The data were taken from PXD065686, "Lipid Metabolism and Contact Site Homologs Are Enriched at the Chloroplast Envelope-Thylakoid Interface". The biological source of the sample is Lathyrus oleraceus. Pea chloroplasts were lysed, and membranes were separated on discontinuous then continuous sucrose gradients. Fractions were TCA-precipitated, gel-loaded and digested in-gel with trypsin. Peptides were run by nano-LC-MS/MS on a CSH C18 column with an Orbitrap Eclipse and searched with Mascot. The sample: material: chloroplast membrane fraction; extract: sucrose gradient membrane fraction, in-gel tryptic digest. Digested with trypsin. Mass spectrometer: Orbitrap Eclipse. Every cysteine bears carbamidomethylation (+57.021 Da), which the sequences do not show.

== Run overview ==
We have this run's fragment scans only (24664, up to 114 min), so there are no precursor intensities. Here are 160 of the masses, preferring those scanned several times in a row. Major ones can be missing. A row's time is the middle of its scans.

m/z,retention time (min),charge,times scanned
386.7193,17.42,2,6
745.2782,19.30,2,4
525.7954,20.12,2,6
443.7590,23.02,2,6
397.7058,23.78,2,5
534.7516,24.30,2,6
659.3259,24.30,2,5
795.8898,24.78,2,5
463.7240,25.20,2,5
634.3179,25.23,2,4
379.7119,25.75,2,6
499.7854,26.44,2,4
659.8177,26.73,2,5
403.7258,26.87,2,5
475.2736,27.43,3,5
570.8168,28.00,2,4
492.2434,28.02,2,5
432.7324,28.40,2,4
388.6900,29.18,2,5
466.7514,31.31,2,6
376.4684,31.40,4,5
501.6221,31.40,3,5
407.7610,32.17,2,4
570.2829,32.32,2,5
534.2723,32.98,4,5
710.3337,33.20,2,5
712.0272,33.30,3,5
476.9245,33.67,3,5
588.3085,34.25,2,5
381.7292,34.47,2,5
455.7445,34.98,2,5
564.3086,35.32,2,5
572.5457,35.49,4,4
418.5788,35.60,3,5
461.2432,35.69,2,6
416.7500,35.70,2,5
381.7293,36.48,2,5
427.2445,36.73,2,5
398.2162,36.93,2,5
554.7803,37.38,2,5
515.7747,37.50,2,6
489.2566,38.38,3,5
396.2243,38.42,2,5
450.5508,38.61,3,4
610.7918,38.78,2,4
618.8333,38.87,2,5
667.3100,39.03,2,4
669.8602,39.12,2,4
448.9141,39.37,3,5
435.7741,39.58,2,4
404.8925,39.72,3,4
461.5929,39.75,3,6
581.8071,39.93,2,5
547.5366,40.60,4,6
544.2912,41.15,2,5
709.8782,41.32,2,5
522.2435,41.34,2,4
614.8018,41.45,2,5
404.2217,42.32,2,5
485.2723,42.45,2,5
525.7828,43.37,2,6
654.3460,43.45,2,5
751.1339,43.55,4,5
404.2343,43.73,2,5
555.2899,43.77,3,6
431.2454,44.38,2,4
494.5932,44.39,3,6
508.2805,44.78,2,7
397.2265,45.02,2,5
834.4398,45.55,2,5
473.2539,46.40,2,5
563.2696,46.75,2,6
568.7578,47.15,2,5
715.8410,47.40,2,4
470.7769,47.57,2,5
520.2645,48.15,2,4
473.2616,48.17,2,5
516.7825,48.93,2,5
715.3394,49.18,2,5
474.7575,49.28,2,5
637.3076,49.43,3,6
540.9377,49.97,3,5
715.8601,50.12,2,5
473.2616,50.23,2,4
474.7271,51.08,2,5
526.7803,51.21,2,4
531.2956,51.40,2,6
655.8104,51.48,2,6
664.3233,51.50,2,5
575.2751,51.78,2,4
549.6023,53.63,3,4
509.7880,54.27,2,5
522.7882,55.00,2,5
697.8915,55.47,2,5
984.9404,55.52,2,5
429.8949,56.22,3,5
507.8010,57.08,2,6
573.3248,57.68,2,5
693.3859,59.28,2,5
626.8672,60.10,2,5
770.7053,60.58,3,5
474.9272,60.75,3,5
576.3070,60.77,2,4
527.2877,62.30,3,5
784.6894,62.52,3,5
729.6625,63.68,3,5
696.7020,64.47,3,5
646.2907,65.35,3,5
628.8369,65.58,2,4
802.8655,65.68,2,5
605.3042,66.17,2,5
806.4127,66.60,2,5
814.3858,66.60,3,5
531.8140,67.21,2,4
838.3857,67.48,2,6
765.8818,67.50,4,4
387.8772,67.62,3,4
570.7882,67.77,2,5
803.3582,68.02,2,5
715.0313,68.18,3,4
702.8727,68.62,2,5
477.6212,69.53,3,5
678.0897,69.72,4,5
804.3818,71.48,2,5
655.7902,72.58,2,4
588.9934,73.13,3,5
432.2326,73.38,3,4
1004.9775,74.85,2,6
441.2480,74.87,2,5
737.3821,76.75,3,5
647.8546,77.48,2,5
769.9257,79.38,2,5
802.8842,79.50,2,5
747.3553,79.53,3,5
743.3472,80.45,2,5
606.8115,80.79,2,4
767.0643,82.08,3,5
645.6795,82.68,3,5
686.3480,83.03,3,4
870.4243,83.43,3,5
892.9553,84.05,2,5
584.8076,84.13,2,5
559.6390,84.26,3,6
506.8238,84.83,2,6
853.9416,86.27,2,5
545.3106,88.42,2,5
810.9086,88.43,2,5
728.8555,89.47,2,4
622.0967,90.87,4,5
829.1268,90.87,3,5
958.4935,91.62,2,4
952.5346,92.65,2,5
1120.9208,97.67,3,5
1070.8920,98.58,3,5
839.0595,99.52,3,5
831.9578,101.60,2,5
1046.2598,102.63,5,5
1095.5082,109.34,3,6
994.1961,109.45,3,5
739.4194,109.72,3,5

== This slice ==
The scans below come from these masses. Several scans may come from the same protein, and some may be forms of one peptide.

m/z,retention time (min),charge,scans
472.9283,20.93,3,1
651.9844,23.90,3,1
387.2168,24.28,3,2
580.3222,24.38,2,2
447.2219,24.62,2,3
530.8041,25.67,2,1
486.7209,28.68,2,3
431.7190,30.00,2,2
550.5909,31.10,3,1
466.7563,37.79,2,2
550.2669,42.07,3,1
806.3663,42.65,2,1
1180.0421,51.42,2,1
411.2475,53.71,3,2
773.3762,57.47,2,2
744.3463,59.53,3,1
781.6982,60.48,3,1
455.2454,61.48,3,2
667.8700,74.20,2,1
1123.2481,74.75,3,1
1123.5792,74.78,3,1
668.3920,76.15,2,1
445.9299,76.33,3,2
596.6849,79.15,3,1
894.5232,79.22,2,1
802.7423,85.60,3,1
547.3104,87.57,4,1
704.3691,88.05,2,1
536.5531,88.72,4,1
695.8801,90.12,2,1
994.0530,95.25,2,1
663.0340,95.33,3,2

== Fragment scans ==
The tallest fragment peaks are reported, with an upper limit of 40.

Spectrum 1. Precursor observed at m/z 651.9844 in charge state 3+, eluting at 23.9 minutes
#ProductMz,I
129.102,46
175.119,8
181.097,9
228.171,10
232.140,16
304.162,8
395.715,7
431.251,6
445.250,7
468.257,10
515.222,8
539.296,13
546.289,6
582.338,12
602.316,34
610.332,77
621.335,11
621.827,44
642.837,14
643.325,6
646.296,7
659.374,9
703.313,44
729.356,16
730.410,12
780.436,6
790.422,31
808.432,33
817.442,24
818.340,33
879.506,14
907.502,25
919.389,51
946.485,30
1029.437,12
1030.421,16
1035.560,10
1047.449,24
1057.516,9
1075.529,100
Assignments:
m/z 175.119: y1 +R
m/z 232.140: y2 +G
m/z 646.296: y6
m/z 703.313: y7 +G
m/z 818.340: y8 +D
m/z 919.389: y9 +T
m/z 1047.449: y10 +Q
m/z 468.257: b4
m/z 539.296: b5 +A
m/z 610.332: b6 +A
m/z 808.432: b8 +PT
m/z 907.502: b9 +V
m/z 1035.560: b10 +Q
m/z 1029.437: y10-H2O
m/z 1030.421: y10-NH3
m/z 515.222: y10-H2O++
m/z 790.422: b8-H2O
m/z 395.715: b8-H2O++
m/z 445.250: b9-H2O++
m/z 582.338: a6
m/z 780.436: a8
m/z 879.506: a9
Ranked matches:
- RVPDAAPTVQTDGGNQDGR 99%

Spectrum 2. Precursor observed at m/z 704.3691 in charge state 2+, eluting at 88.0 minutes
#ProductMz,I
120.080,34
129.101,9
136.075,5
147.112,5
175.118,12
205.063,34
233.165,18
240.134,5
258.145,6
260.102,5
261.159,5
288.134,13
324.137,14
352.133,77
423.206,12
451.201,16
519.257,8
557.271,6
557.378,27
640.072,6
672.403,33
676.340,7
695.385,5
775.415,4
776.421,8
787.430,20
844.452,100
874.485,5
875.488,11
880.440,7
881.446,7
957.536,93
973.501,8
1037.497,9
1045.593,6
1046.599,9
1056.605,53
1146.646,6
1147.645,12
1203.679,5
Assignments:
m/z 175.118: y1 +R
m/z 557.378: y5
m/z 672.403: y6 +D
m/z 787.430: y7 +N[+0.9840]
m/z 844.452: y8 +G
m/z 957.536: y9 +L
m/z 1056.605: y10 +V
m/z 1203.679: y11 +F
m/z 205.063: b2 +M[+15.9949]G
m/z 352.133: b3 +F
m/z 451.201: b4 +V
m/z 288.134: b3-CH4SO
m/z 324.137: a3
m/z 423.206: a4
m/z 120.080: F immonium
Ranked matches:
- M[+15.9949]GFVLGN[+0.9840]DGVLLR 99%

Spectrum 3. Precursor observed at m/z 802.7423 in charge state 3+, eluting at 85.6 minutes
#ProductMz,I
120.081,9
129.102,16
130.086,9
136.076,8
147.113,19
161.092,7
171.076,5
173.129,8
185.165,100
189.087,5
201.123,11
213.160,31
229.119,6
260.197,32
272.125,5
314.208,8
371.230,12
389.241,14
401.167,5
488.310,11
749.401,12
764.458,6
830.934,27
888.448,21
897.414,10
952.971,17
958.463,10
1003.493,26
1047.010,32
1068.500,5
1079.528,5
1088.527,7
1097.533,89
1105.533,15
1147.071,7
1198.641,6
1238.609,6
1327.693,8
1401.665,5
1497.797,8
Assignments:
m/z 147.113: y1 +K
m/z 260.197: y2 +L
m/z 389.241: y3 +E
m/z 488.310: y4 +V
m/z 764.458: y6 +YI
m/z 1198.641: y9 +YRD
m/z 1327.693: y10 +E
m/z 1497.797: y12 +GI
m/z 749.401: y12++
m/z 830.934: y13++ +Y
m/z 888.448: y14++ +D
m/z 952.971: y15++ +E
m/z 1003.493: y16++ +T
m/z 1047.010: y17++ +S
m/z 1097.533: y18++ +T
m/z 1147.071: y19++ +V
m/z 213.160: b2 +LV
m/z 314.208: b3 +T
m/z 1079.528: b10
m/z 129.102: y1-H2O
m/z 130.086: y1-NH3
m/z 371.230: y3-H2O
m/z 1088.527: y18-H2O++
m/z 185.165: a2
m/z 161.092: int(TS-CO)
m/z 171.076: int(TS-H2O)
m/z 173.129: int(VT-CO)
m/z 189.087: int(TS)
m/z 201.123: int(VT)
m/z 229.119: int(VE)
m/z 136.076: Y immonium
Ranked matches:
- LVTSTEDYGIEYRDYIVELK 99%

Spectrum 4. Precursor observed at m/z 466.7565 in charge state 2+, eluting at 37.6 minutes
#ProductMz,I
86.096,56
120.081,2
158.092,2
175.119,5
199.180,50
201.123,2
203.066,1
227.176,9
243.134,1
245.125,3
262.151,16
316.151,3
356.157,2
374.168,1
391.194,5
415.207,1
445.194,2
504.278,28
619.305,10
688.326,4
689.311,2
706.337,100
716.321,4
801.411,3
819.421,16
Assignments:
m/z 175.119: y1 +R
m/z 262.151: y2 +S
m/z 391.194: y3 +E
m/z 504.278: y4 +L
m/z 619.305: y5 +D
m/z 706.337: y6 +S
m/z 819.421: y7 +L
m/z 227.176: b2 +LL
m/z 158.092: y1-NH3
m/z 245.125: y2-NH3
m/z 374.168: y3-NH3
m/z 688.326: y6-H2O
m/z 689.311: y6-NH3
m/z 801.411: y7-H2O
m/z 199.180: a2
m/z 201.123: int(LS)
m/z 203.066: int(SD)
m/z 243.134: int(LE)
m/z 316.151: int(LSD)
m/z 445.194: int(SDLE)
m/z 86.096: L/I immonium
Ranked matches:
- LLSDLESR 99%

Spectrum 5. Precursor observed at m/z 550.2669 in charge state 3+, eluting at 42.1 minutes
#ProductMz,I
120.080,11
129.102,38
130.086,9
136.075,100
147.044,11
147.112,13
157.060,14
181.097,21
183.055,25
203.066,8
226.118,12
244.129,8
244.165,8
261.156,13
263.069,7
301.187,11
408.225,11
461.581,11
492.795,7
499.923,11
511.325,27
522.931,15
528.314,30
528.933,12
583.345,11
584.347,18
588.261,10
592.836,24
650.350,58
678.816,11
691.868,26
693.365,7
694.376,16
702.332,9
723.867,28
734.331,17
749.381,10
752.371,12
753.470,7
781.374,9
Assignments:
m/z 147.112: y1 +K
m/z 244.165: y2 +P
m/z 301.187: y3 +G
m/z 492.795: y9++
m/z 528.314: y10++ +A
m/z 592.836: y11++ +E
m/z 650.350: y12++ +D
m/z 723.867: y13++ +M[+15.9949]
m/z 781.374: y14++ +D
m/z 203.066: b2 +SD
m/z 129.102: y1-H2O
m/z 130.086: y1-NH3
m/z 691.868: y13-CH4SO++
m/z 749.381: y14-CH4SO++
m/z 528.933: precursor-CH4SO+++
Ranked matches:
- SDM[+15.9949]DEAVDRLTVGPK 99%

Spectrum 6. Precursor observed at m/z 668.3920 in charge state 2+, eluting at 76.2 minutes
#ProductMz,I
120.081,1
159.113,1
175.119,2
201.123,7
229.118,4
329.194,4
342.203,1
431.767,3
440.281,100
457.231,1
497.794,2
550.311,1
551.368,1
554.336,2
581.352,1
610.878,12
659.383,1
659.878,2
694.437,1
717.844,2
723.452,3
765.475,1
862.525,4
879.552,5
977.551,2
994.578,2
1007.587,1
Assignments:
m/z 175.119: y1 +R
m/z 329.194: y3 +PG
m/z 879.552: y8
m/z 440.281: y8++
m/z 994.578: y9 +D
m/z 497.794: y9++
m/z 554.336: y10++ +L
m/z 610.878: y11++ +L
m/z 229.118: b2 +DL
m/z 342.203: b3 +L
m/z 457.231: b4 +D
m/z 1007.587: b9
m/z 581.352: y5-NH3
m/z 694.437: y6-NH3
m/z 765.475: y7-NH3
m/z 862.525: y8-NH3
m/z 431.767: y8-NH3++
m/z 977.551: y9-NH3
m/z 201.123: a2
m/z 659.383: precursor-H2O++
m/z 659.878: precursor-NH3++
m/z 551.368: int(PALLR)
Ranked matches:
- DLLDPALLRPGR 99%

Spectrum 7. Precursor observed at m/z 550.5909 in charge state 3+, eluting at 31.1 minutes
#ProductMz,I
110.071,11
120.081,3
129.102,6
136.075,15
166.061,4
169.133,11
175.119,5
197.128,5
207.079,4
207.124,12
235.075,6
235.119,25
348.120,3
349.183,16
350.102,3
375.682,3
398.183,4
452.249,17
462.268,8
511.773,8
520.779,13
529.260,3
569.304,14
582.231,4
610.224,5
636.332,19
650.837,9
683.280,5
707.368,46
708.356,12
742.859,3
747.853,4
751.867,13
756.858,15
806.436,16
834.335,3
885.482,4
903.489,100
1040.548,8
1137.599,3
Assignments:
m/z 175.119: y1 +R
m/z 349.183: y3 +SS
m/z 462.268: y4 +I
m/z 636.332: y6 +SS
m/z 707.368: y7 +A
m/z 806.436: y8 +V
m/z 903.489: y9 +P
m/z 452.249: y9++
m/z 1040.548: y10 +H
m/z 520.779: y10++
m/z 1137.599: y11 +P
m/z 569.304: y11++
m/z 650.837: y12++ +Y
m/z 708.356: y13++ +D
m/z 751.867: y14++ +S
m/z 235.075: b2 +M[+15.9949]S
m/z 350.102: b3 +D
m/z 610.224: b5 +YP
m/z 885.482: y9-H2O
m/z 511.773: y10-H2O++
m/z 742.859: y14-H2O++
m/z 683.280: b6-CH4SO
m/z 207.079: a2
m/z 529.260: precursor-CH4SO+++
m/z 169.133: int(PV-CO)
m/z 197.128: int(PV)
m/z 207.124: int(PH-CO)
m/z 235.119: int(PH)
m/z 398.183: int(YPH)
m/z 110.071: H immonium
m/z 136.075: Y immonium
Ranked matches:
- M[+15.9949]SDYPHPVASSISSR 99%

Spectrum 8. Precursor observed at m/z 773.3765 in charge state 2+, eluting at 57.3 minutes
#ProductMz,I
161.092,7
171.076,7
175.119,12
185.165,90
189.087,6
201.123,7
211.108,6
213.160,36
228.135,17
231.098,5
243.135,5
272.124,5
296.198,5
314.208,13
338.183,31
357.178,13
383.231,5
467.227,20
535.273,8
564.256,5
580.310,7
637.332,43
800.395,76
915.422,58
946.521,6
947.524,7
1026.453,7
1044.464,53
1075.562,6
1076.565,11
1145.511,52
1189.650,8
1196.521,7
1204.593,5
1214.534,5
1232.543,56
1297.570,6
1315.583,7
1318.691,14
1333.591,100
Relative to scan 3, this peptide measures about 860.47 Da lighter. Recurring here: that scan's b2 and b3. Shifted by that mass: scan 3's y9 to 338.183 (y2 here), y10 to 467.227 (y3 here), y12 to 637.332 (y5 here).
Assignments:
m/z 175.119: y1 +R
m/z 338.183: y2 +Y
m/z 467.227: y3 +E
m/z 580.310: y4 +I
m/z 637.332: y5 +G
m/z 800.395: y6 +Y
m/z 915.422: y7 +D
m/z 1044.464: y8 +E
m/z 1145.511: y9 +T
m/z 1232.543: y10 +S
m/z 1333.591: y11 +T
m/z 213.160: b2 +LV
m/z 314.208: b3 +T
m/z 1026.453: y8-H2O
m/z 564.256: y9-H2O++
m/z 1214.534: y10-H2O
m/z 1315.583: y11-H2O
m/z 296.198: b3-H2O
m/z 383.231: b4-H2O
m/z 185.165: a2
m/z 161.092: int(TS-CO)
m/z 171.076: int(TS-H2O)
m/z 189.087: int(TS)
m/z 201.123: int(VT)
m/z 231.098: int(TE)
m/z 243.135: int(IE)
Ranked matches:
- LVTSTEDYGIEYR 99%
Probably co-isolated: VQEIEAQLVTAESK [z=2] - b2 228.135, b3 357.178, y5 535.273, y9 946.521, y10 1075.562

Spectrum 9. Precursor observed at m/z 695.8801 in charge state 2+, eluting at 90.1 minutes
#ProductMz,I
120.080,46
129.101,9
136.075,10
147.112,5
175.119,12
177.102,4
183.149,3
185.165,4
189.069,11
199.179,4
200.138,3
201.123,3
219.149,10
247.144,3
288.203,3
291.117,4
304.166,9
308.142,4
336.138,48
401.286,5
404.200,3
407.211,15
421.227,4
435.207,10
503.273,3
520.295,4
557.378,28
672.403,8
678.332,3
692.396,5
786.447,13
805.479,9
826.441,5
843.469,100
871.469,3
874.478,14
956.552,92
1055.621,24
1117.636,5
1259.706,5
Compared with scan 2, the neutral mass is about 16.98 Da lighter. Shared peaks include that scan's y1, y5 and y6.
Assignments:
m/z 175.119: y1 +R
m/z 288.203: y2 +L
m/z 401.286: y3 +L
m/z 557.378: y5 +GV
m/z 672.403: y6 +D
m/z 786.447: y7 +N
m/z 843.469: y8 +G
m/z 956.552: y9 +L
m/z 1055.621: y10 +V
m/z 1259.706: y12 +GF
m/z 189.069: b2 +MG
m/z 336.138: b3 +F
m/z 435.207: b4 +V
m/z 826.441: y8-NH3
m/z 308.142: a3
m/z 407.211: a4
m/z 219.149: int(FV-CO)
m/z 247.144: int(FV)
m/z 304.166: int(GFV)
m/z 120.080: F immonium
Ranked matches:
- MGFVLGNDGVLLR 99%

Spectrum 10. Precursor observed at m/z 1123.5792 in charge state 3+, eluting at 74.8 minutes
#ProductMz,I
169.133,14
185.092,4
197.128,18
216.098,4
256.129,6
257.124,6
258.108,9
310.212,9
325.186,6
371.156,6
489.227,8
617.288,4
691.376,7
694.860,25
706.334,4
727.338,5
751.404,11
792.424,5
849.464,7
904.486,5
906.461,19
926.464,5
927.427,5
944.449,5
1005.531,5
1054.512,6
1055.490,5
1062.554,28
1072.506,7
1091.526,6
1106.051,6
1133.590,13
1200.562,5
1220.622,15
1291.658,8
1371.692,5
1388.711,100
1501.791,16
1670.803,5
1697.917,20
Assignments:
m/z 691.376: y7
m/z 792.424: y8 +T
m/z 906.461: y9 +N
m/z 1005.531: y10 +V
m/z 1062.554: y11 +G
m/z 1133.590: y12 +A
m/z 1220.622: y13 +S
m/z 1291.658: y14 +A
m/z 1388.711: y15 +P
m/z 694.860: y15++
m/z 1501.791: y16 +L
m/z 751.404: y16++
m/z 1697.917: y18 +PV
m/z 849.464: y18++
m/z 489.227: b5
m/z 617.288: b6 +Q
m/z 944.449: b9 +QQA
m/z 1072.506: b10 +Q
m/z 1200.562: b11 +Q
m/z 1670.803: b15
m/z 1371.692: y15-NH3
m/z 904.486: y19-H2O++
m/z 727.338: b7-H2O
m/z 927.427: b9-NH3
m/z 1055.490: b10-NH3
m/z 169.133: int(PV-CO)
m/z 197.128: int(PV)
m/z 216.098: int(NT)
m/z 256.129: int(PAS)
m/z 257.124: int(QQ)
m/z 310.212: int(PVL)
m/z 325.186: int(QPV)
Ranked matches:
- SSSNIQQQAQQQTLQPVLPASAGVNTSSGTLAR picked at isotope +1 99%

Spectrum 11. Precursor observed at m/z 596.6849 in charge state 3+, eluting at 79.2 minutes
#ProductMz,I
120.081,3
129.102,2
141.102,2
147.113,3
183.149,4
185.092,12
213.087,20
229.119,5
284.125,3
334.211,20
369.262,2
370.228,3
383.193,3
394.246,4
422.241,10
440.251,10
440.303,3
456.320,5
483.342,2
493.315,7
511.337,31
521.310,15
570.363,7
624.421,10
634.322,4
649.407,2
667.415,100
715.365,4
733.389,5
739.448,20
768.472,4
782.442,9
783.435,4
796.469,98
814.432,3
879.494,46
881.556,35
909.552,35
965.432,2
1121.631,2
Assignments:
m/z 147.113: y1 +K
m/z 456.320: y4 +PLV
m/z 570.363: y6 +GG
m/z 667.415: y7 +P
m/z 334.211: y7++
m/z 782.442: y8 +D
m/z 879.494: y9 +P
m/z 440.251: y9++
m/z 369.262: b3 +RLV
m/z 440.303: b4 +A
m/z 511.337: b5 +A
m/z 624.421: b6 +I
m/z 739.448: b7 +D
m/z 370.228: b7++
m/z 796.469: b8 +G
m/z 909.552: b9 +L
m/z 1121.631: b11 +PD
m/z 129.102: y1-H2O
m/z 483.342: a5
m/z 768.472: a8
m/z 881.556: a9
m/z 185.092: int(PD-CO)
m/z 213.087: int(PD)
m/z 229.119: int(ID)
m/z 383.193: int(DGLP)
m/z 422.241: int(PGGPL)
m/z 521.310: int(PGGPLV)
Ranked matches:
- RLVAAIDGLPDPGGPLVK 99%

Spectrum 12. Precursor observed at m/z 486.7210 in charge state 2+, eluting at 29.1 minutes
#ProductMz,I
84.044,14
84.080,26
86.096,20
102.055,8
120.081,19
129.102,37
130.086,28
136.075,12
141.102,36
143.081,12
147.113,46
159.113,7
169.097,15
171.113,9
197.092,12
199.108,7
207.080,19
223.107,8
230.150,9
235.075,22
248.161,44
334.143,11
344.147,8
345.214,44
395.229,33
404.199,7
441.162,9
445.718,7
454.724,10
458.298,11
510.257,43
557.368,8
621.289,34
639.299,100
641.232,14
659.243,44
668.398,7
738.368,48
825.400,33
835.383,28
Assignments:
m/z 147.113: y1 +K
m/z 248.161: y2 +T
m/z 395.229: y3 +F
m/z 510.257: y4 +D
m/z 639.299: y5 +E
m/z 738.368: y6 +V
m/z 825.400: y7 +S
m/z 235.075: b2 +M[+15.9949]S
m/z 334.143: b3 +V
m/z 129.102: y1-H2O
m/z 130.086: y1-NH3
m/z 230.150: y2-H2O
m/z 621.289: y5-H2O
m/z 404.199: y7-H2O++
m/z 207.080: a2
m/z 454.724: precursor-CH4SO++
m/z 344.147: int(VED)
m/z 84.044: E-H2O immonium
m/z 84.080: K-NH3 immonium
m/z 102.055: E immonium
m/z 120.081: F immonium
Ranked matches:
- M[+15.9949]SVEDFTK 99%

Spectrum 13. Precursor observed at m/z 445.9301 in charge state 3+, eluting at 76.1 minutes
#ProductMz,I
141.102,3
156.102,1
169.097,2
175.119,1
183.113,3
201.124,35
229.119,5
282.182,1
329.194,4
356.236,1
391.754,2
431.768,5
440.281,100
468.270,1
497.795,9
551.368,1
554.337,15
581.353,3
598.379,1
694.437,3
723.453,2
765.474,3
The same neutral mass as scan 6, in a different charge state and at about the same time. The peaks in common include that scan's b2, y1, y3, y8++, y9++ and y10++.
Assignments:
m/z 175.119: y1 +R
m/z 329.194: y3 +PG
m/z 598.379: y5 +LR
m/z 356.236: y6++ +L
m/z 391.754: y7++ +A
m/z 440.281: y8++ +P
m/z 497.795: y9++ +D
m/z 554.337: y10++ +L
m/z 229.119: b2 +DL
m/z 468.270: y4-NH3
m/z 581.353: y5-NH3
m/z 694.437: y6-NH3
m/z 765.474: y7-NH3
m/z 431.768: y8-NH3++
m/z 201.124: a2
m/z 141.102: int(PA-CO)
m/z 169.097: int(PA)
m/z 282.182: int(PAL)
m/z 551.368: int(PALLR)
Ranked matches:
- DLLDPALLRPGR 99%

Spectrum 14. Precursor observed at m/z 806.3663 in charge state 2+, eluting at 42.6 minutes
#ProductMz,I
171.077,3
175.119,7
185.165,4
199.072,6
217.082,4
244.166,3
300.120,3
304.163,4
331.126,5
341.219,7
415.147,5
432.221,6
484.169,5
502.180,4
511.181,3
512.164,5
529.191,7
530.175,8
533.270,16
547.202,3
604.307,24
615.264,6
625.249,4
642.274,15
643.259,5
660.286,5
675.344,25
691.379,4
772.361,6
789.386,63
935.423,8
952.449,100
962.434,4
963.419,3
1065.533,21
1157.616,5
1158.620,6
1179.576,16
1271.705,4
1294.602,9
Assignments:
m/z 175.119: y1 +R
m/z 304.163: y2 +E
m/z 432.221: y3 +Q
m/z 533.270: y4 +T
m/z 604.307: y5 +A
m/z 675.344: y6 +A
m/z 789.386: y7 +N
m/z 952.449: y8 +Y
m/z 1065.533: y9 +L
m/z 1179.576: y10 +N
m/z 1294.602: y11 +D
m/z 217.082: b2 +ES
m/z 547.202: b5 +TDN
m/z 660.286: b6 +L
m/z 772.361: y7-NH3
m/z 935.423: y8-NH3
m/z 199.072: b2-H2O
m/z 300.120: b3-H2O
m/z 415.147: b4-H2O
m/z 529.191: b5-H2O
m/z 530.175: b5-NH3
m/z 642.274: b6-H2O
m/z 643.259: b6-NH3
m/z 331.126: int(TDN)
Ranked matches:
- ESTDNLYNAATQER 99%

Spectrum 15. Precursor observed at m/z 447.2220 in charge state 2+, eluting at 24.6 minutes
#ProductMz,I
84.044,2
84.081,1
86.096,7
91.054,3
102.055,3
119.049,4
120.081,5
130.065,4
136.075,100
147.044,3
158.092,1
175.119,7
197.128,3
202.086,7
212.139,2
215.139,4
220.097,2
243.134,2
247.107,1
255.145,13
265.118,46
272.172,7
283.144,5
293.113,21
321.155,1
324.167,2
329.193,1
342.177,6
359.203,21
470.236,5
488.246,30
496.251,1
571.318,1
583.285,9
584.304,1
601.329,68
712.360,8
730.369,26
Assignments:
m/z 175.119: y1 +R
m/z 272.172: y2 +P
m/z 359.203: y3 +S
m/z 488.246: y4 +E
m/z 601.329: y5 +I
m/z 730.369: y6 +E
m/z 293.113: b2 +YE
m/z 158.092: y1-NH3
m/z 255.145: y2-NH3
m/z 342.177: y3-NH3
m/z 470.236: y4-H2O
m/z 584.304: y5-NH3
m/z 712.360: y6-H2O
m/z 265.118: a2
m/z 215.139: int(EI-CO)
m/z 243.134: int(EI)
m/z 84.044: E-H2O immonium
m/z 86.096: L/I immonium
m/z 102.055: E immonium
m/z 136.075: Y immonium
Ranked matches:
- YEIESPR 99%

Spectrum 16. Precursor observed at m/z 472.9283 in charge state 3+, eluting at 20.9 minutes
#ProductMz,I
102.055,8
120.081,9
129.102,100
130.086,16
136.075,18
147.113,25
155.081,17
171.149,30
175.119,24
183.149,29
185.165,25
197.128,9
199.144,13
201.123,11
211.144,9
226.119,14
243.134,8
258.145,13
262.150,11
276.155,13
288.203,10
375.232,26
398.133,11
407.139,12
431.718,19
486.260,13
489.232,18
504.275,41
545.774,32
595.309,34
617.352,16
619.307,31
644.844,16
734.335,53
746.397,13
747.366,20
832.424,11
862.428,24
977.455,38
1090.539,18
Assignments:
m/z 175.119: y1 +R
m/z 262.150: y2 +S
m/z 375.232: y3 +L
m/z 504.275: y4 +E
m/z 619.307: y5 +D
m/z 734.335: y6 +D
m/z 862.428: y7 +K
m/z 431.718: y7++
m/z 977.455: y8 +D
m/z 489.232: y8++
m/z 1090.539: y9 +L
m/z 545.774: y9++
m/z 595.309: y10++ +V
m/z 644.844: y11++ +V
m/z 211.144: b2-NH3
m/z 171.149: int(VV-CO)
m/z 199.144: int(VV)
m/z 201.123: int(LS)
m/z 243.134: int(EL)
m/z 102.055: E immonium
Ranked matches:
- KVVLDKDDELSR 99%

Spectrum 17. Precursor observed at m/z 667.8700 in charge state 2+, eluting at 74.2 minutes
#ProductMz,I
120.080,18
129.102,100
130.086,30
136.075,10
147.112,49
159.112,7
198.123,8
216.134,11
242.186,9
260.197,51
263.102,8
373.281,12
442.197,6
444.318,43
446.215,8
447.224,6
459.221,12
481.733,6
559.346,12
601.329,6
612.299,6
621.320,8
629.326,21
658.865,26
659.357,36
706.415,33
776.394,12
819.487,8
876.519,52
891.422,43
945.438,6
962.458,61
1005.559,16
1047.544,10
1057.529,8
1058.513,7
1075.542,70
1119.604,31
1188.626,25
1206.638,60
Assignments:
m/z 147.112: y1 +K
m/z 260.197: y2 +L
m/z 373.281: y3 +L
m/z 444.318: y4 +A
m/z 559.346: y5 +D
m/z 706.415: y6 +F
m/z 876.519: y8 +GI
m/z 1005.559: y9 +E
m/z 1119.604: y10 +N
m/z 1206.638: y11 +S
m/z 216.134: b2 +KS
m/z 459.221: b4 +NE
m/z 629.326: b6 +GI
m/z 776.394: b7 +F
m/z 891.422: b8 +D
m/z 446.215: b8++
m/z 962.458: b9 +A
m/z 481.733: b9++
m/z 1075.542: b10 +L
m/z 1188.626: b11 +L
m/z 129.102: y1-H2O
m/z 130.086: y1-NH3
m/z 242.186: y2-H2O
m/z 198.123: b2-H2O
m/z 442.197: b4-NH3
m/z 612.299: b6-NH3
m/z 945.438: b9-NH3
m/z 1057.529: b10-H2O
m/z 1058.513: b10-NH3
m/z 601.329: a6
m/z 1047.544: a10
m/z 658.865: precursor-H2O++
m/z 659.357: precursor-NH3++
m/z 263.102: int(FD)
m/z 447.224: int(EGIF)
m/z 120.080: F immonium
Ranked matches:
- KSNEGIFDALLK 99%

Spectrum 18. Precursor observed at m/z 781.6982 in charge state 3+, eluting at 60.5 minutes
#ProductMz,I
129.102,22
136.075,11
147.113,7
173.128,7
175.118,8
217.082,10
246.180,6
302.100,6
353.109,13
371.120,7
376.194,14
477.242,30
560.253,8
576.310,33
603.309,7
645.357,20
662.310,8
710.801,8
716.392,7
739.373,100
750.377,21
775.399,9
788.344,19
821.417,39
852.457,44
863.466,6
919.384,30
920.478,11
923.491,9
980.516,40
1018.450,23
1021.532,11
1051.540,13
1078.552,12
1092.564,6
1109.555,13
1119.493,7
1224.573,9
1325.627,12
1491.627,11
Assignments:
m/z 175.118: y1 +R
m/z 376.194: y3 +SN
m/z 477.242: y4 +T
m/z 576.310: y5 +V
m/z 739.373: y6 +Y
m/z 852.457: y7 +I
m/z 923.491: y8 +A
m/z 980.516: y9 +G
m/z 1109.555: y10 +E
m/z 1325.627: y12 +TD
m/z 788.344: b8
m/z 919.384: b9 +M
m/z 1018.450: b10 +V
m/z 1119.493: b11 +T
m/z 560.253: b11++
m/z 710.801: b14++ +DEG
m/z 1491.627: b15 +A
m/z 217.082: int(TD)
m/z 302.100: int(DEG)
m/z 136.075: Y immonium
Ranked matches:
- ATDDKGAEMVTDEGAIYVTSNR 99%

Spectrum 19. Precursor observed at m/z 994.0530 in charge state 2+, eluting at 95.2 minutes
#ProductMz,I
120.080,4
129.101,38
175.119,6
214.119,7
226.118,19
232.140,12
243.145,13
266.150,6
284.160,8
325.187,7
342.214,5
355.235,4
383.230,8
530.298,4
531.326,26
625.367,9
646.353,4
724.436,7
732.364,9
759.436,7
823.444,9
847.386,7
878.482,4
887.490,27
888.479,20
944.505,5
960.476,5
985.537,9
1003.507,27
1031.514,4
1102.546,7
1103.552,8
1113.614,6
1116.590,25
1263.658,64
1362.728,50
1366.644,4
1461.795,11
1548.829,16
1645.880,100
Assignments:
m/z 175.119: y1 +R
m/z 531.326: y5
m/z 646.353: y6 +D
m/z 759.436: y7 +I
m/z 888.479: y8 +E
m/z 1003.507: y9 +D
m/z 1116.590: y10 +I
m/z 1263.658: y11 +F
m/z 1362.728: y12 +V
m/z 1461.795: y13 +V
m/z 1548.829: y14 +S
m/z 1645.880: y15 +P
m/z 823.444: y15++
m/z 887.490: y16++ +K
m/z 944.505: y17++ +N
m/z 214.119: b2 +VN
m/z 342.214: b3 +K
m/z 625.367: b6 +PSV
m/z 724.436: b7 +V
m/z 878.482: y16-H2O++
m/z 325.187: b3-NH3
m/z 985.537: precursor-NH3++
m/z 243.145: int(NK)
m/z 266.150: int(PSV-H2O)
m/z 284.160: int(PSV)
m/z 383.230: int(PSVV)
m/z 530.298: int(PSVVF)
m/z 120.080: F immonium
Ranked matches:
- VNKPSVVFIDEIDALATR 90%

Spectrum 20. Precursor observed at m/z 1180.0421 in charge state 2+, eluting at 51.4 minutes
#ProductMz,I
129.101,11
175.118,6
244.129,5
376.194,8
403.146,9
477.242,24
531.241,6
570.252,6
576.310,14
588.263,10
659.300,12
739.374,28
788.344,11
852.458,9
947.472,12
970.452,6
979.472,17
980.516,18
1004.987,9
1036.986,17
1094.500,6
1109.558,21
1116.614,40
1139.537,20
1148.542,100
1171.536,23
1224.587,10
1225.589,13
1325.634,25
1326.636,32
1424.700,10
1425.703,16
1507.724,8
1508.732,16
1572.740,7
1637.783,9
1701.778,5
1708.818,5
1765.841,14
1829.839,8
Against scan 18, the neutral mass is about 16.00 Da heavier. The peaks in common include scan 18's y3, y4, y5, y6, y7, y9, y10 and y12.
Assignments:
m/z 175.118: y1 +R
m/z 376.194: y3 +SN
m/z 477.242: y4 +T
m/z 576.310: y5 +V
m/z 739.374: y6 +Y
m/z 852.458: y7 +I
m/z 980.516: y9 +GA
m/z 1109.558: y10 +E
m/z 1224.587: y11 +D
m/z 1325.634: y12 +T
m/z 1424.700: y13 +V
m/z 403.146: b4
m/z 531.241: b5 +K
m/z 588.263: b6 +G
m/z 659.300: b7 +A
m/z 788.344: b8 +E
m/z 970.452: y18-NH3++
m/z 570.252: b6-H2O
m/z 1171.536: precursor-NH3++
m/z 244.129: int(DK)
m/z 1225.589: y11 isotope
m/z 1326.636: y12 isotope
m/z 1425.703: y13 isotope
Ranked matches:
- ATDDKGAEM[+15.9949]VTDEGAIYVTSNR 99%

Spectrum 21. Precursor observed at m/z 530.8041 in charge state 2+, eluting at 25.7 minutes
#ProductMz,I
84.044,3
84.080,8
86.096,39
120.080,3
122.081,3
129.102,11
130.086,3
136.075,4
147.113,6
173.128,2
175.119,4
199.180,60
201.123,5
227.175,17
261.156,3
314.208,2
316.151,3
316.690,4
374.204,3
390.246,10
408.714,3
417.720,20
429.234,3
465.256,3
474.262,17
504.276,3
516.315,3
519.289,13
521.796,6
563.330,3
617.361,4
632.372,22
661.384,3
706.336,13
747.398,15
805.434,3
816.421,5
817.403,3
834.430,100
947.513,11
Against scan 4, this peptide measures about 128.10 Da heavier. The peaks in common include scan 4's b2. Shifted by that mass: scan 4's y2 to 390.246 (y3 here), y3 to 519.289 (y4 here), y4 to 632.372 (y5 here), y5 to 747.398 (y6 here), y6 to 834.430 (y7 here).
Assignments:
m/z 147.113: y1 +K
m/z 390.246: y3 +SR
m/z 519.289: y4 +E
m/z 632.372: y5 +L
m/z 316.690: y5++
m/z 747.398: y6 +D
m/z 374.204: y6++
m/z 834.430: y7 +S
m/z 417.720: y7++
m/z 947.513: y8 +L
m/z 474.262: y8++
m/z 227.175: b2 +LL
m/z 314.208: b3 +S
m/z 429.234: b4 +D
m/z 129.102: y1-H2O
m/z 130.086: y1-NH3
m/z 816.421: y7-H2O
m/z 817.403: y7-NH3
m/z 408.714: y7-H2O++
m/z 465.256: y8-H2O++
m/z 199.180: a2
m/z 521.796: precursor-H2O++
m/z 173.128: int(LS-CO)
m/z 201.123: int(LS)
m/z 316.151: int(LSD)
m/z 84.044: E-H2O immonium
m/z 84.080: K-NH3 immonium
m/z 86.096: L/I immonium
Ranked matches:
- LLSDLESRK 99%

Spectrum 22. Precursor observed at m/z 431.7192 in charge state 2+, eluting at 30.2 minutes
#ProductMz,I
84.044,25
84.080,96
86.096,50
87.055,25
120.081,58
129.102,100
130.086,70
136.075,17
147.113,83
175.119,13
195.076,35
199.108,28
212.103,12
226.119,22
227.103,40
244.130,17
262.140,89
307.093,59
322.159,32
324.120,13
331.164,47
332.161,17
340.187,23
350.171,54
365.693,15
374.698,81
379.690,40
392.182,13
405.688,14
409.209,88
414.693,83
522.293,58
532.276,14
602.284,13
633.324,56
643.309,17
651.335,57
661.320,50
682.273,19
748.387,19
Assignments:
m/z 147.113: y1 +K
m/z 262.140: y2 +D
m/z 409.209: y3 +F
m/z 522.293: y4 +L
m/z 651.335: y5 +E
m/z 748.387: y6 +P
m/z 374.698: y6++
m/z 212.103: b2 +NP
m/z 129.102: y1-H2O
m/z 130.086: y1-NH3
m/z 244.130: y2-H2O
m/z 392.182: y3-NH3
m/z 633.324: y5-H2O
m/z 365.693: y6-H2O++
m/z 195.076: b2-NH3
m/z 324.120: b3-NH3
m/z 87.055: a1
m/z 199.108: int(PE-CO)
m/z 227.103: int(PE)
m/z 340.187: int(PEL)
m/z 602.284: int(PELFD)
m/z 84.044: E-H2O immonium
m/z 84.080: K-NH3 immonium
m/z 86.096: L/I immonium
m/z 120.081: F immonium
Ranked matches:
- NPELFDK 99%

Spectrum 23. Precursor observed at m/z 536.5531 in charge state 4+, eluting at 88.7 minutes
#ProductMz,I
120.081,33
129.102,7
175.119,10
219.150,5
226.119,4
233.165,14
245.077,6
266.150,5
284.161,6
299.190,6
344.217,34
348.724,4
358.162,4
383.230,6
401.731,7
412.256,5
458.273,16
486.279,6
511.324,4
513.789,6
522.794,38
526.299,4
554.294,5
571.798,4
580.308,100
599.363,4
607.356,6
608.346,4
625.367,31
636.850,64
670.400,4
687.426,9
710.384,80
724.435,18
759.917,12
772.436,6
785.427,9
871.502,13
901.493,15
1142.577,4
Relative to scan 19, the neutral mass is about 156.09 Da heavier. Recurring here: that scan's b6, b7 and y1. Moved by the same mass, divided by the ion's charge: that scan's y5 to 687.426 (y6 here), y15++ to 901.493 (y16++ here).
Assignments:
m/z 175.119: y1 +R
m/z 687.426: y6
m/z 344.217: y6++
m/z 401.731: y7++ +D
m/z 458.273: y8++ +I
m/z 522.794: y9++ +E
m/z 580.308: y10++ +D
m/z 636.850: y11++ +I
m/z 710.384: y12++ +F
m/z 759.917: y13++ +V
m/z 901.493: y16++ +PSV
m/z 526.299: b5
m/z 625.367: b6 +V
m/z 724.435: b7 +V
m/z 871.502: b8 +F
m/z 486.279: y4-NH3
m/z 599.363: y5-NH3
m/z 670.400: y6-NH3
m/z 785.427: y7-NH3
m/z 513.789: y9-H2O++
m/z 1142.577: y10-NH3
m/z 571.798: y10-NH3++
m/z 607.356: b6-H2O
m/z 608.346: b6-NH3
m/z 245.077: int(DE)
m/z 266.150: int(PSV-H2O)
m/z 284.161: int(PSV)
m/z 358.162: int(IDE)
m/z 383.230: int(PSVV)
m/z 412.256: int(KPSV)
m/z 120.081: F immonium
Ranked matches:
- VNKPSVVFIDEIDALATRR 99%

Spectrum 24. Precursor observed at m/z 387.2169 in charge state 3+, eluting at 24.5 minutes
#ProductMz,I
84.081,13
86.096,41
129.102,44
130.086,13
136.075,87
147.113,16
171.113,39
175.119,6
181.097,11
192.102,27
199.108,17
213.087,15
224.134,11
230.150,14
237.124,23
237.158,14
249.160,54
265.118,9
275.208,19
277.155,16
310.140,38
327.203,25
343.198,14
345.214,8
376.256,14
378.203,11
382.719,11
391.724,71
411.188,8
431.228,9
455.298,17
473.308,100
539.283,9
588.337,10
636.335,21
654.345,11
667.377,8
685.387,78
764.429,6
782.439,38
Assignments:
m/z 147.113: y1 +K
m/z 275.208: y2 +K
m/z 376.256: y3 +T
m/z 473.308: y4 +P
m/z 237.158: y4++
m/z 588.337: y5 +D
m/z 685.387: y6 +P
m/z 343.198: y6++
m/z 782.439: y7 +P
m/z 391.724: y7++
m/z 277.155: b2 +IY
m/z 378.203: b3 +T
m/z 129.102: y1-H2O
m/z 130.086: y1-NH3
m/z 455.298: y4-H2O
m/z 667.377: y6-H2O
m/z 764.429: y7-H2O
m/z 382.719: y7-H2O++
m/z 249.160: a2
m/z 171.113: int(TP-CO)
m/z 181.097: int(TP-H2O)
m/z 199.108: int(TP)
m/z 213.087: int(PD)
m/z 230.150: int(TK)
m/z 237.124: int(YT-CO)
m/z 265.118: int(YT)
m/z 310.140: int(PPD)
m/z 327.203: int(PTK)
m/z 411.188: int(TPPD)
m/z 539.283: int(PDPTK)
m/z 636.335: int(PPDPTK)
m/z 84.081: K-NH3 immonium
m/z 86.096: L/I immonium
m/z 136.075: Y immonium
Ranked matches:
- IYTPPDPTKK 99%

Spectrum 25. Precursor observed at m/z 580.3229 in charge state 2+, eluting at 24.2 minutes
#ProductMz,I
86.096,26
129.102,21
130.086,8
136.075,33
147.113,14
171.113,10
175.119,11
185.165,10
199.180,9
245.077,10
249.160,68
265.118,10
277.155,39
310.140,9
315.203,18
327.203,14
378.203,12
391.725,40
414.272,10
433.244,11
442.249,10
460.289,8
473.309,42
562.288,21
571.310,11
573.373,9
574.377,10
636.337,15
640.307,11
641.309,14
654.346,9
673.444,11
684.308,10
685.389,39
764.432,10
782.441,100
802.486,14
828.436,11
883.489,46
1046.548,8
The same neutral mass as scan 24, in a different charge state and at about the same time. The peaks in common include that scan's b2, b3, y1, y4, y6, y7 and y7++.
Assignments:
m/z 147.113: y1 +K
m/z 473.309: y4 +PTK
m/z 685.389: y6 +PD
m/z 782.441: y7 +P
m/z 391.725: y7++
m/z 883.489: y8 +T
m/z 442.249: y8++
m/z 1046.548: y9 +Y
m/z 277.155: b2 +IY
m/z 378.203: b3 +T
m/z 129.102: y1-H2O
m/z 130.086: y1-NH3
m/z 764.432: y7-H2O
m/z 433.244: y8-H2O++
m/z 249.160: a2
m/z 265.118: int(YT)
m/z 310.140: int(PPD)
m/z 327.203: int(PTK)
m/z 636.337: int(PPDPTK)
m/z 86.096: L/I immonium
m/z 136.075: Y immonium
Ranked matches:
- IYTPPDPTKK 99%

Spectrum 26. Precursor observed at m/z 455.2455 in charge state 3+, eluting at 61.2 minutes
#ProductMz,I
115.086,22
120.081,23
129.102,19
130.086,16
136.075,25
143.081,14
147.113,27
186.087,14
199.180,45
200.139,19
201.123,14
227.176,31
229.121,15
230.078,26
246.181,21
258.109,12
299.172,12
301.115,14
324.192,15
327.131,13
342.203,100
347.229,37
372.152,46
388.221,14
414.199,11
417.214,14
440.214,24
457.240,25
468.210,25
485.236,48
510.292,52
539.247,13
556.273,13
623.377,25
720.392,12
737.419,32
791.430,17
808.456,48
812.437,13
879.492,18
Assignments:
m/z 147.113: y1 +K
m/z 246.181: y2 +V
m/z 347.229: y3 +T
m/z 510.292: y4 +Y
m/z 623.377: y5 +L
m/z 737.419: y6 +N
m/z 808.456: y7 +A
m/z 879.492: y8 +A
m/z 143.081: b2 +AA
m/z 258.109: b3 +D
m/z 372.152: b4 +N
m/z 485.236: b5 +I
m/z 556.273: b6 +A
m/z 129.102: y1-H2O
m/z 130.086: y1-NH3
m/z 720.392: y6-NH3
m/z 791.430: y7-NH3
m/z 468.210: b5-NH3
m/z 539.247: b6-NH3
m/z 115.086: a2
m/z 457.240: a5
m/z 186.087: int(AN)
m/z 201.123: int(TV)
m/z 230.078: int(DN)
m/z 299.172: int(NIA)
m/z 301.115: int(ADN)
m/z 414.199: int(ADNI)
m/z 136.075: Y immonium
Ranked matches:
- AADNIAANLYTVK 99%

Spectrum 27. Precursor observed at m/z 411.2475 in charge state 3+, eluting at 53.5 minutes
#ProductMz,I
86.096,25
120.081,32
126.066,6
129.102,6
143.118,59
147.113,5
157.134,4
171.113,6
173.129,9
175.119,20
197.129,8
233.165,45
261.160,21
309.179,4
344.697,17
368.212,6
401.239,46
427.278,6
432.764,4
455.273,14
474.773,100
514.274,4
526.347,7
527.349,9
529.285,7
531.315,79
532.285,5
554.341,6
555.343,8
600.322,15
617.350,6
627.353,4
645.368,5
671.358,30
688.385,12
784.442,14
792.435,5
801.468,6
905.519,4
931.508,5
Assignments:
m/z 175.119: y1 +R
m/z 617.350: y5
m/z 309.179: y5++
m/z 688.385: y6 +A
m/z 344.697: y6++
m/z 801.468: y7 +L
m/z 401.239: y7++
m/z 474.773: y8++ +F
m/z 531.315: y9++ +I
m/z 171.113: b2 +GI
m/z 529.285: y4-NH3
m/z 600.322: y5-NH3
m/z 671.358: y6-NH3
m/z 784.442: y7-NH3
m/z 931.508: y8-NH3
m/z 143.118: a2
m/z 233.165: int(IF-CO)
m/z 261.160: int(IF)
m/z 86.096: L/I immonium
m/z 120.081: F immonium
Ranked matches:
- GIIFLAATNRR 99%

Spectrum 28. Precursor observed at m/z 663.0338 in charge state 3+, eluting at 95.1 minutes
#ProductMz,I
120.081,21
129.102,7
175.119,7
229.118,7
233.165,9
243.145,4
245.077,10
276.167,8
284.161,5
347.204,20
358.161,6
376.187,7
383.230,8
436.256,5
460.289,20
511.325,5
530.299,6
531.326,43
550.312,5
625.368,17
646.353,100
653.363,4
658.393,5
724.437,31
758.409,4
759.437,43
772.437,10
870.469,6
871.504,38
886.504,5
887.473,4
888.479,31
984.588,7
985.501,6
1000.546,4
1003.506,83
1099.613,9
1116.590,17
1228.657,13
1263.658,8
Same neutral mass as scan 19, at another charge and at about the same time. Shared peaks include that scan's y1, y5, y6, y7, y8, y9, y10 and y11.
Assignments:
m/z 175.119: y1 +R
m/z 276.167: y2 +T
m/z 347.204: y3 +A
m/z 460.289: y4 +L
m/z 531.326: y5 +A
m/z 646.353: y6 +D
m/z 759.437: y7 +I
m/z 888.479: y8 +E
m/z 1003.506: y9 +D
m/z 1116.590: y10 +I
m/z 1263.658: y11 +F
m/z 625.368: b6
m/z 724.437: b7 +V
m/z 871.504: b8 +F
m/z 436.256: b8++
m/z 984.588: b9 +I
m/z 1099.613: b10 +D
m/z 550.312: b10++
m/z 1228.657: b11 +E
m/z 870.469: y8-H2O
m/z 985.501: y9-H2O
m/z 229.118: int(ID)
m/z 243.145: int(NK)
m/z 245.077: int(DE)
m/z 284.161: int(PSV)
m/z 358.161: int(IDE)
m/z 376.187: int(FID)
m/z 383.230: int(PSVV)
m/z 530.299: int(PSVVF)
m/z 120.081: F immonium
Ranked matches:
- VNKPSVVFIDEIDALATR 99%

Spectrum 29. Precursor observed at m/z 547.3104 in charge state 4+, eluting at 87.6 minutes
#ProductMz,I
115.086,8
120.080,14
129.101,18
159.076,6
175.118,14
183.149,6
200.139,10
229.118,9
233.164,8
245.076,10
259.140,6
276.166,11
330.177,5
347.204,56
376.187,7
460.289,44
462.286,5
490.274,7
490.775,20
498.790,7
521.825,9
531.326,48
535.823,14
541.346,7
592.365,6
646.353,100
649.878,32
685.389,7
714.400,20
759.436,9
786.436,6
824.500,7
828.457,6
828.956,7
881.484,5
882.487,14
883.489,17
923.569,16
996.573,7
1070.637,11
Relative to scan 19, the neutral mass is about 199.12 Da heavier. Recurring here: that scan's y1, y5, y6 and y7. Shifted by that mass: scan 19's b3 to 541.346 (b5 here), b6 to 824.500 (b8 here), b7 to 923.569 (b9 here).
Assignments:
m/z 175.118: y1 +R
m/z 276.166: y2 +T
m/z 347.204: y3 +A
m/z 460.289: y4 +L
m/z 531.326: y5 +A
m/z 646.353: y6 +D
m/z 759.436: y7 +I
m/z 200.139: b2 +AK
m/z 541.346: b5 +VNK
m/z 824.500: b8 +PSV
m/z 923.569: b9 +V
m/z 462.286: b9++
m/z 1070.637: b10 +F
m/z 535.823: b10++
m/z 592.365: b11++ +I
m/z 649.878: b12++ +D
m/z 714.400: b13++ +E
m/z 828.457: b15++ +ID
m/z 259.140: y2-NH3
m/z 330.177: y3-NH3
m/z 229.118: int(ID)
m/z 245.076: int(DE)
m/z 376.187: int(FID)
m/z 120.080: F immonium
m/z 828.956: b15++ isotope
Ranked matches:
- AKVNKPSVVFIDEIDALATR 99%

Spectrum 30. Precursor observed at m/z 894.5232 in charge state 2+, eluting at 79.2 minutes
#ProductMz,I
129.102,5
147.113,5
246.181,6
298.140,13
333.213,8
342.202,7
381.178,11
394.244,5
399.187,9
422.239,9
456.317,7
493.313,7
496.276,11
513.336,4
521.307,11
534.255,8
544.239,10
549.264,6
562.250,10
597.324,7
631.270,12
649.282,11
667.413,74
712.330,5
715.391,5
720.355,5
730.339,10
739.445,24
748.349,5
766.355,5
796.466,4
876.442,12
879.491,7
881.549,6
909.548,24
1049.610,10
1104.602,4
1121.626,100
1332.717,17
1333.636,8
The same neutral mass as scan 11, in a different charge state and at about the same time. Shared peaks include scan 11's b7, b8, b9, b11, y1, y4, y7 and y9.
Assignments:
m/z 147.113: y1 +K
m/z 246.181: y2 +V
m/z 456.317: y4 +PL
m/z 513.336: y5 +G
m/z 667.413: y7 +PG
m/z 879.491: y9 +PD
m/z 739.445: b7
m/z 796.466: b8 +G
m/z 909.548: b9 +L
m/z 1121.626: b11 +PD
m/z 1332.717: b14 +PGG
m/z 715.391: b15++ +P
m/z 129.102: y1-H2O
m/z 1104.602: b11-NH3
m/z 881.549: a9
m/z 422.239: int(PGGPL)
m/z 521.307: int(PGGPLV)
Ranked matches:
- RLVAAIDGLPDPGGPLVK 99%

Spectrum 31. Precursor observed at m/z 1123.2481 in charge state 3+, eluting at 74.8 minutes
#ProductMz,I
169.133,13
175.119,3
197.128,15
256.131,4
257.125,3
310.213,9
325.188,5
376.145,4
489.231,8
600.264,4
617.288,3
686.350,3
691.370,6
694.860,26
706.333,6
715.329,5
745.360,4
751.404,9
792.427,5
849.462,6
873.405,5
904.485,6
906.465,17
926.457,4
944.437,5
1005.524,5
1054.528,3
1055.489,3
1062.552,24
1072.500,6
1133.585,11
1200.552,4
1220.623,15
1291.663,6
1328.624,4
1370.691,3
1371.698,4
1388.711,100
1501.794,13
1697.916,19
Assignments:
m/z 175.119: y1 +R
m/z 691.370: y7
m/z 792.427: y8 +T
m/z 906.465: y9 +N
m/z 1005.524: y10 +V
m/z 1062.552: y11 +G
m/z 1133.585: y12 +A
m/z 1220.623: y13 +S
m/z 1291.663: y14 +A
m/z 1388.711: y15 +P
m/z 694.860: y15++
m/z 1501.794: y16 +L
m/z 751.404: y16++
m/z 1697.916: y18 +PV
m/z 849.462: y18++
m/z 376.145: b4
m/z 489.231: b5 +I
m/z 617.288: b6 +Q
m/z 873.405: b8 +QQ
m/z 944.437: b9 +A
m/z 1072.500: b10 +Q
m/z 1200.552: b11 +Q
m/z 1328.624: b12 +Q
m/z 1370.691: y15-H2O
m/z 1371.698: y15-NH3
m/z 686.350: y15-NH3++
m/z 904.485: y19-H2O++
m/z 600.264: b6-NH3
m/z 169.133: int(PV-CO)
m/z 197.128: int(PV)
m/z 256.131: int(PAS)
m/z 257.125: int(QQ)
m/z 310.213: int(PVL)
m/z 325.188: int(QPV)
Ranked matches:
- SSSNIQQQAQQQTLQPVLPASAGVNTSSGTLAR 99%

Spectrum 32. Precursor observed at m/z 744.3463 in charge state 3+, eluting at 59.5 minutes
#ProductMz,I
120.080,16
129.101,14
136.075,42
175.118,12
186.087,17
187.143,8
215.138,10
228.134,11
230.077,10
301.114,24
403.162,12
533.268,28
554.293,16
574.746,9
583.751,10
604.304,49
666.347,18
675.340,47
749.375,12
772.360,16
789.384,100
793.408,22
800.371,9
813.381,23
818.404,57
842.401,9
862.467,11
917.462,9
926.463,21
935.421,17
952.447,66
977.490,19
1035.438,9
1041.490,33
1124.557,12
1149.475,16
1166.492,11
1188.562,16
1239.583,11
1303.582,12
Against scan 14, this peptide measures about 619.30 Da heavier. The peaks in common include that scan's y1, y4, y5, y6, y7 and y8. Shifted by that mass: that scan's b5 to 1166.492 (b10 here).
Assignments:
m/z 175.118: y1 +R
m/z 533.268: y4 +TQE
m/z 604.304: y5 +A
m/z 675.340: y6 +A
m/z 789.384: y7 +N
m/z 952.447: y8 +Y
m/z 1166.492: b10
m/z 583.751: b10++
m/z 772.360: y7-NH3
m/z 935.421: y8-NH3
m/z 1149.475: b10-NH3
m/z 574.746: b10-H2O++
m/z 228.134: int(NL)
m/z 230.077: int(DN)
m/z 120.080: F immonium
m/z 136.075: Y immonium
Ranked matches:
- QDTFKESTDNLYNAATQER 90%
Probably co-isolated: ANDFDLM[+15.9949]YEQVK [z=2] - b2 186.087, b3 301.114, y5 666.347, y6 813.381, y7 926.463, y8 1041.490, y9 1188.562, y10 1303.582

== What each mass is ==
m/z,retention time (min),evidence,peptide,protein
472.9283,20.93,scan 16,KVVLDKDDELSR,Peroxisomal membrane protein PEX14 (A0A9D5AS74)
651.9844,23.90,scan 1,RVPDAAPTVQTDGGNQDGR,Peroxisomal membrane protein PEX14 (A0A9D5AS74)
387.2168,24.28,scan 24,IYTPPDPTKK,"30S ribosomal protein S31, chloroplastic (A0A9D4VYL0)"
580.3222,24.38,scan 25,IYTPPDPTKK,"30S ribosomal protein S31, chloroplastic (A0A9D4VYL0)"
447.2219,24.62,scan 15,YEIESPR,Inactive ATP-dependent zinc metalloprotease FTSHI 1 (A0A9D4VH19)
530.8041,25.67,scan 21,LLSDLESRK,TPM domain-containing protein (A0A9D4WBK9)
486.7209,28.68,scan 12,M[+15.9949]SVEDFTK,Inactive ATP-dependent zinc metalloprotease FTSHI 1 (A0A9D4VH19)
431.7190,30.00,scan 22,NPELFDK,Inactive ATP-dependent zinc metalloprotease FTSHI 1 (A0A9D4VH19)
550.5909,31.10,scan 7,M[+15.9949]SDYPHPVASSISSR,Inactive ATP-dependent zinc metalloprotease FTSHI 1 (A0A9D4VH19)
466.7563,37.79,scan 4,LLSDLESR,TPM domain-containing protein (A0A9D4WBK9)
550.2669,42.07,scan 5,SDM[+15.9949]DEAVDRLTVGPK,Inactive ATP-dependent zinc metalloprotease FTSHI 1 (A0A9D4VH19)
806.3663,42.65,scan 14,ESTDNLYNAATQER,Inactive ATP-dependent zinc metalloprotease FTSHI 1 (A0A9D4VH19)
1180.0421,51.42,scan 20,ATDDKGAEM[+15.9949]VTDEGAIYVTSNR,Photosynthesis system II assembly factor Ycf48/Hcf136-like domain-containing protein (A0A9D4ZY36)
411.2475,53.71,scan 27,GIIFLAATNRR,Inactive ATP-dependent zinc metalloprotease FTSHI 1 (A0A9D4VH19)
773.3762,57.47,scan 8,LVTSTEDYGIEYR,Inactive ATP-dependent zinc metalloprotease FTSHI 1 (A0A9D4VH19)
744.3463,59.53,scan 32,QDTFKESTDNLYNAATQER,Inactive ATP-dependent zinc metalloprotease FTSHI 1 (A0A9D4VH19)
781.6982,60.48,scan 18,ATDDKGAEMVTDEGAIYVTSNR,Photosynthesis system II assembly factor Ycf48/Hcf136-like domain-containing protein (A0A9D4ZY36)
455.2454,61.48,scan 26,AADNIAANLYTVK,Photosynthesis system II assembly factor Ycf48/Hcf136-like domain-containing protein (A0A9D4ZY36)
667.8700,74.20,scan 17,KSNEGIFDALLK,Inactive ATP-dependent zinc metalloprotease FTSHI 1 (A0A9D4VH19)
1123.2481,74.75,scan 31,SSSNIQQQAQQQTLQPVLPASAGVNTSSGTLAR,Peroxisomal membrane protein PEX14 (A0A9D5AS74)
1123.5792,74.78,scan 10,SSSNIQQQAQQQTLQPVLPASAGVNTSSGTLAR picked at isotope +1,Peroxisomal membrane protein PEX14 (A0A9D5AS74)
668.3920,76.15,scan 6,DLLDPALLRPGR,Inactive ATP-dependent zinc metalloprotease FTSHI 1 (A0A9D4VH19)
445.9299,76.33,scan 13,DLLDPALLRPGR,Inactive ATP-dependent zinc metalloprotease FTSHI 1 (A0A9D4VH19)
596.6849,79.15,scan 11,RLVAAIDGLPDPGGPLVK,TPM domain-containing protein (A0A9D4WBK9)
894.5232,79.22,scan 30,RLVAAIDGLPDPGGPLVK,TPM domain-containing protein (A0A9D4WBK9)
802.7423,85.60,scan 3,LVTSTEDYGIEYRDYIVELK,Inactive ATP-dependent zinc metalloprotease FTSHI 1 (A0A9D4VH19)
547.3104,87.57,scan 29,AKVNKPSVVFIDEIDALATR,Inactive ATP-dependent zinc metalloprotease FTSHI 1 (A0A9D4VH19)
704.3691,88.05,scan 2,M[+15.9949]GFVLGN[+0.9840]DGVLLR,Photosynthesis system II assembly factor Ycf48/Hcf136-like domain-containing protein (A0A9D4ZY36)
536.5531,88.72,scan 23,VNKPSVVFIDEIDALATRR,Inactive ATP-dependent zinc metalloprotease FTSHI 1 (A0A9D4VH19)
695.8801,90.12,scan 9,MGFVLGNDGVLLR,Photosynthesis system II assembly factor Ycf48/Hcf136-like domain-containing protein (A0A9D4ZY36)
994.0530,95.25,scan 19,VNKPSVVFIDEIDALATR,Inactive ATP-dependent zinc metalloprotease FTSHI 1 (A0A9D4VH19)
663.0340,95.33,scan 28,VNKPSVVFIDEIDALATR,Inactive ATP-dependent zinc metalloprotease FTSHI 1 (A0A9D4VH19)

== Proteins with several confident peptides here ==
- Scans 1, 10, 16 and 31: 3 peptides of Peroxisomal membrane protein PEX14 (KIW84_041833, A0A9D5AS74). These scans cover residues 102-120, 123-155 and 195-206 of its 523 residues.
- Scans 2, 9, 18, 20 and 26: 3 peptides of Photosynthesis system II assembly factor Ycf48/Hcf136-like domain-containing protein (KIW84_074030, A0A9D4ZY36). These scans cover residues 185-206, 361-373 and 379-391 of its 394 residues.
- Scans 3, 5, 6, 7, 8, 12, 13, 14, 15, 17, 19, 22, 23, 27, 28, 29 and 32: 15 peptides of Inactive ATP-dependent zinc metalloprotease FTSHI 1 (KIW84_070709, A0A9D4VH19). These scans cover residues 87-98, 158-165, 174-193, 227-233, 241-255, 427-433, 494-533, 552-574 and 645-659 of its 912 residues.
- Scans 4, 11, 21 and 30: 3 peptides of TPM domain-containing protein (KIW84_064017, A0A9D4WBK9). These scans cover residues 122-130 and 225-242 of its 289 residues.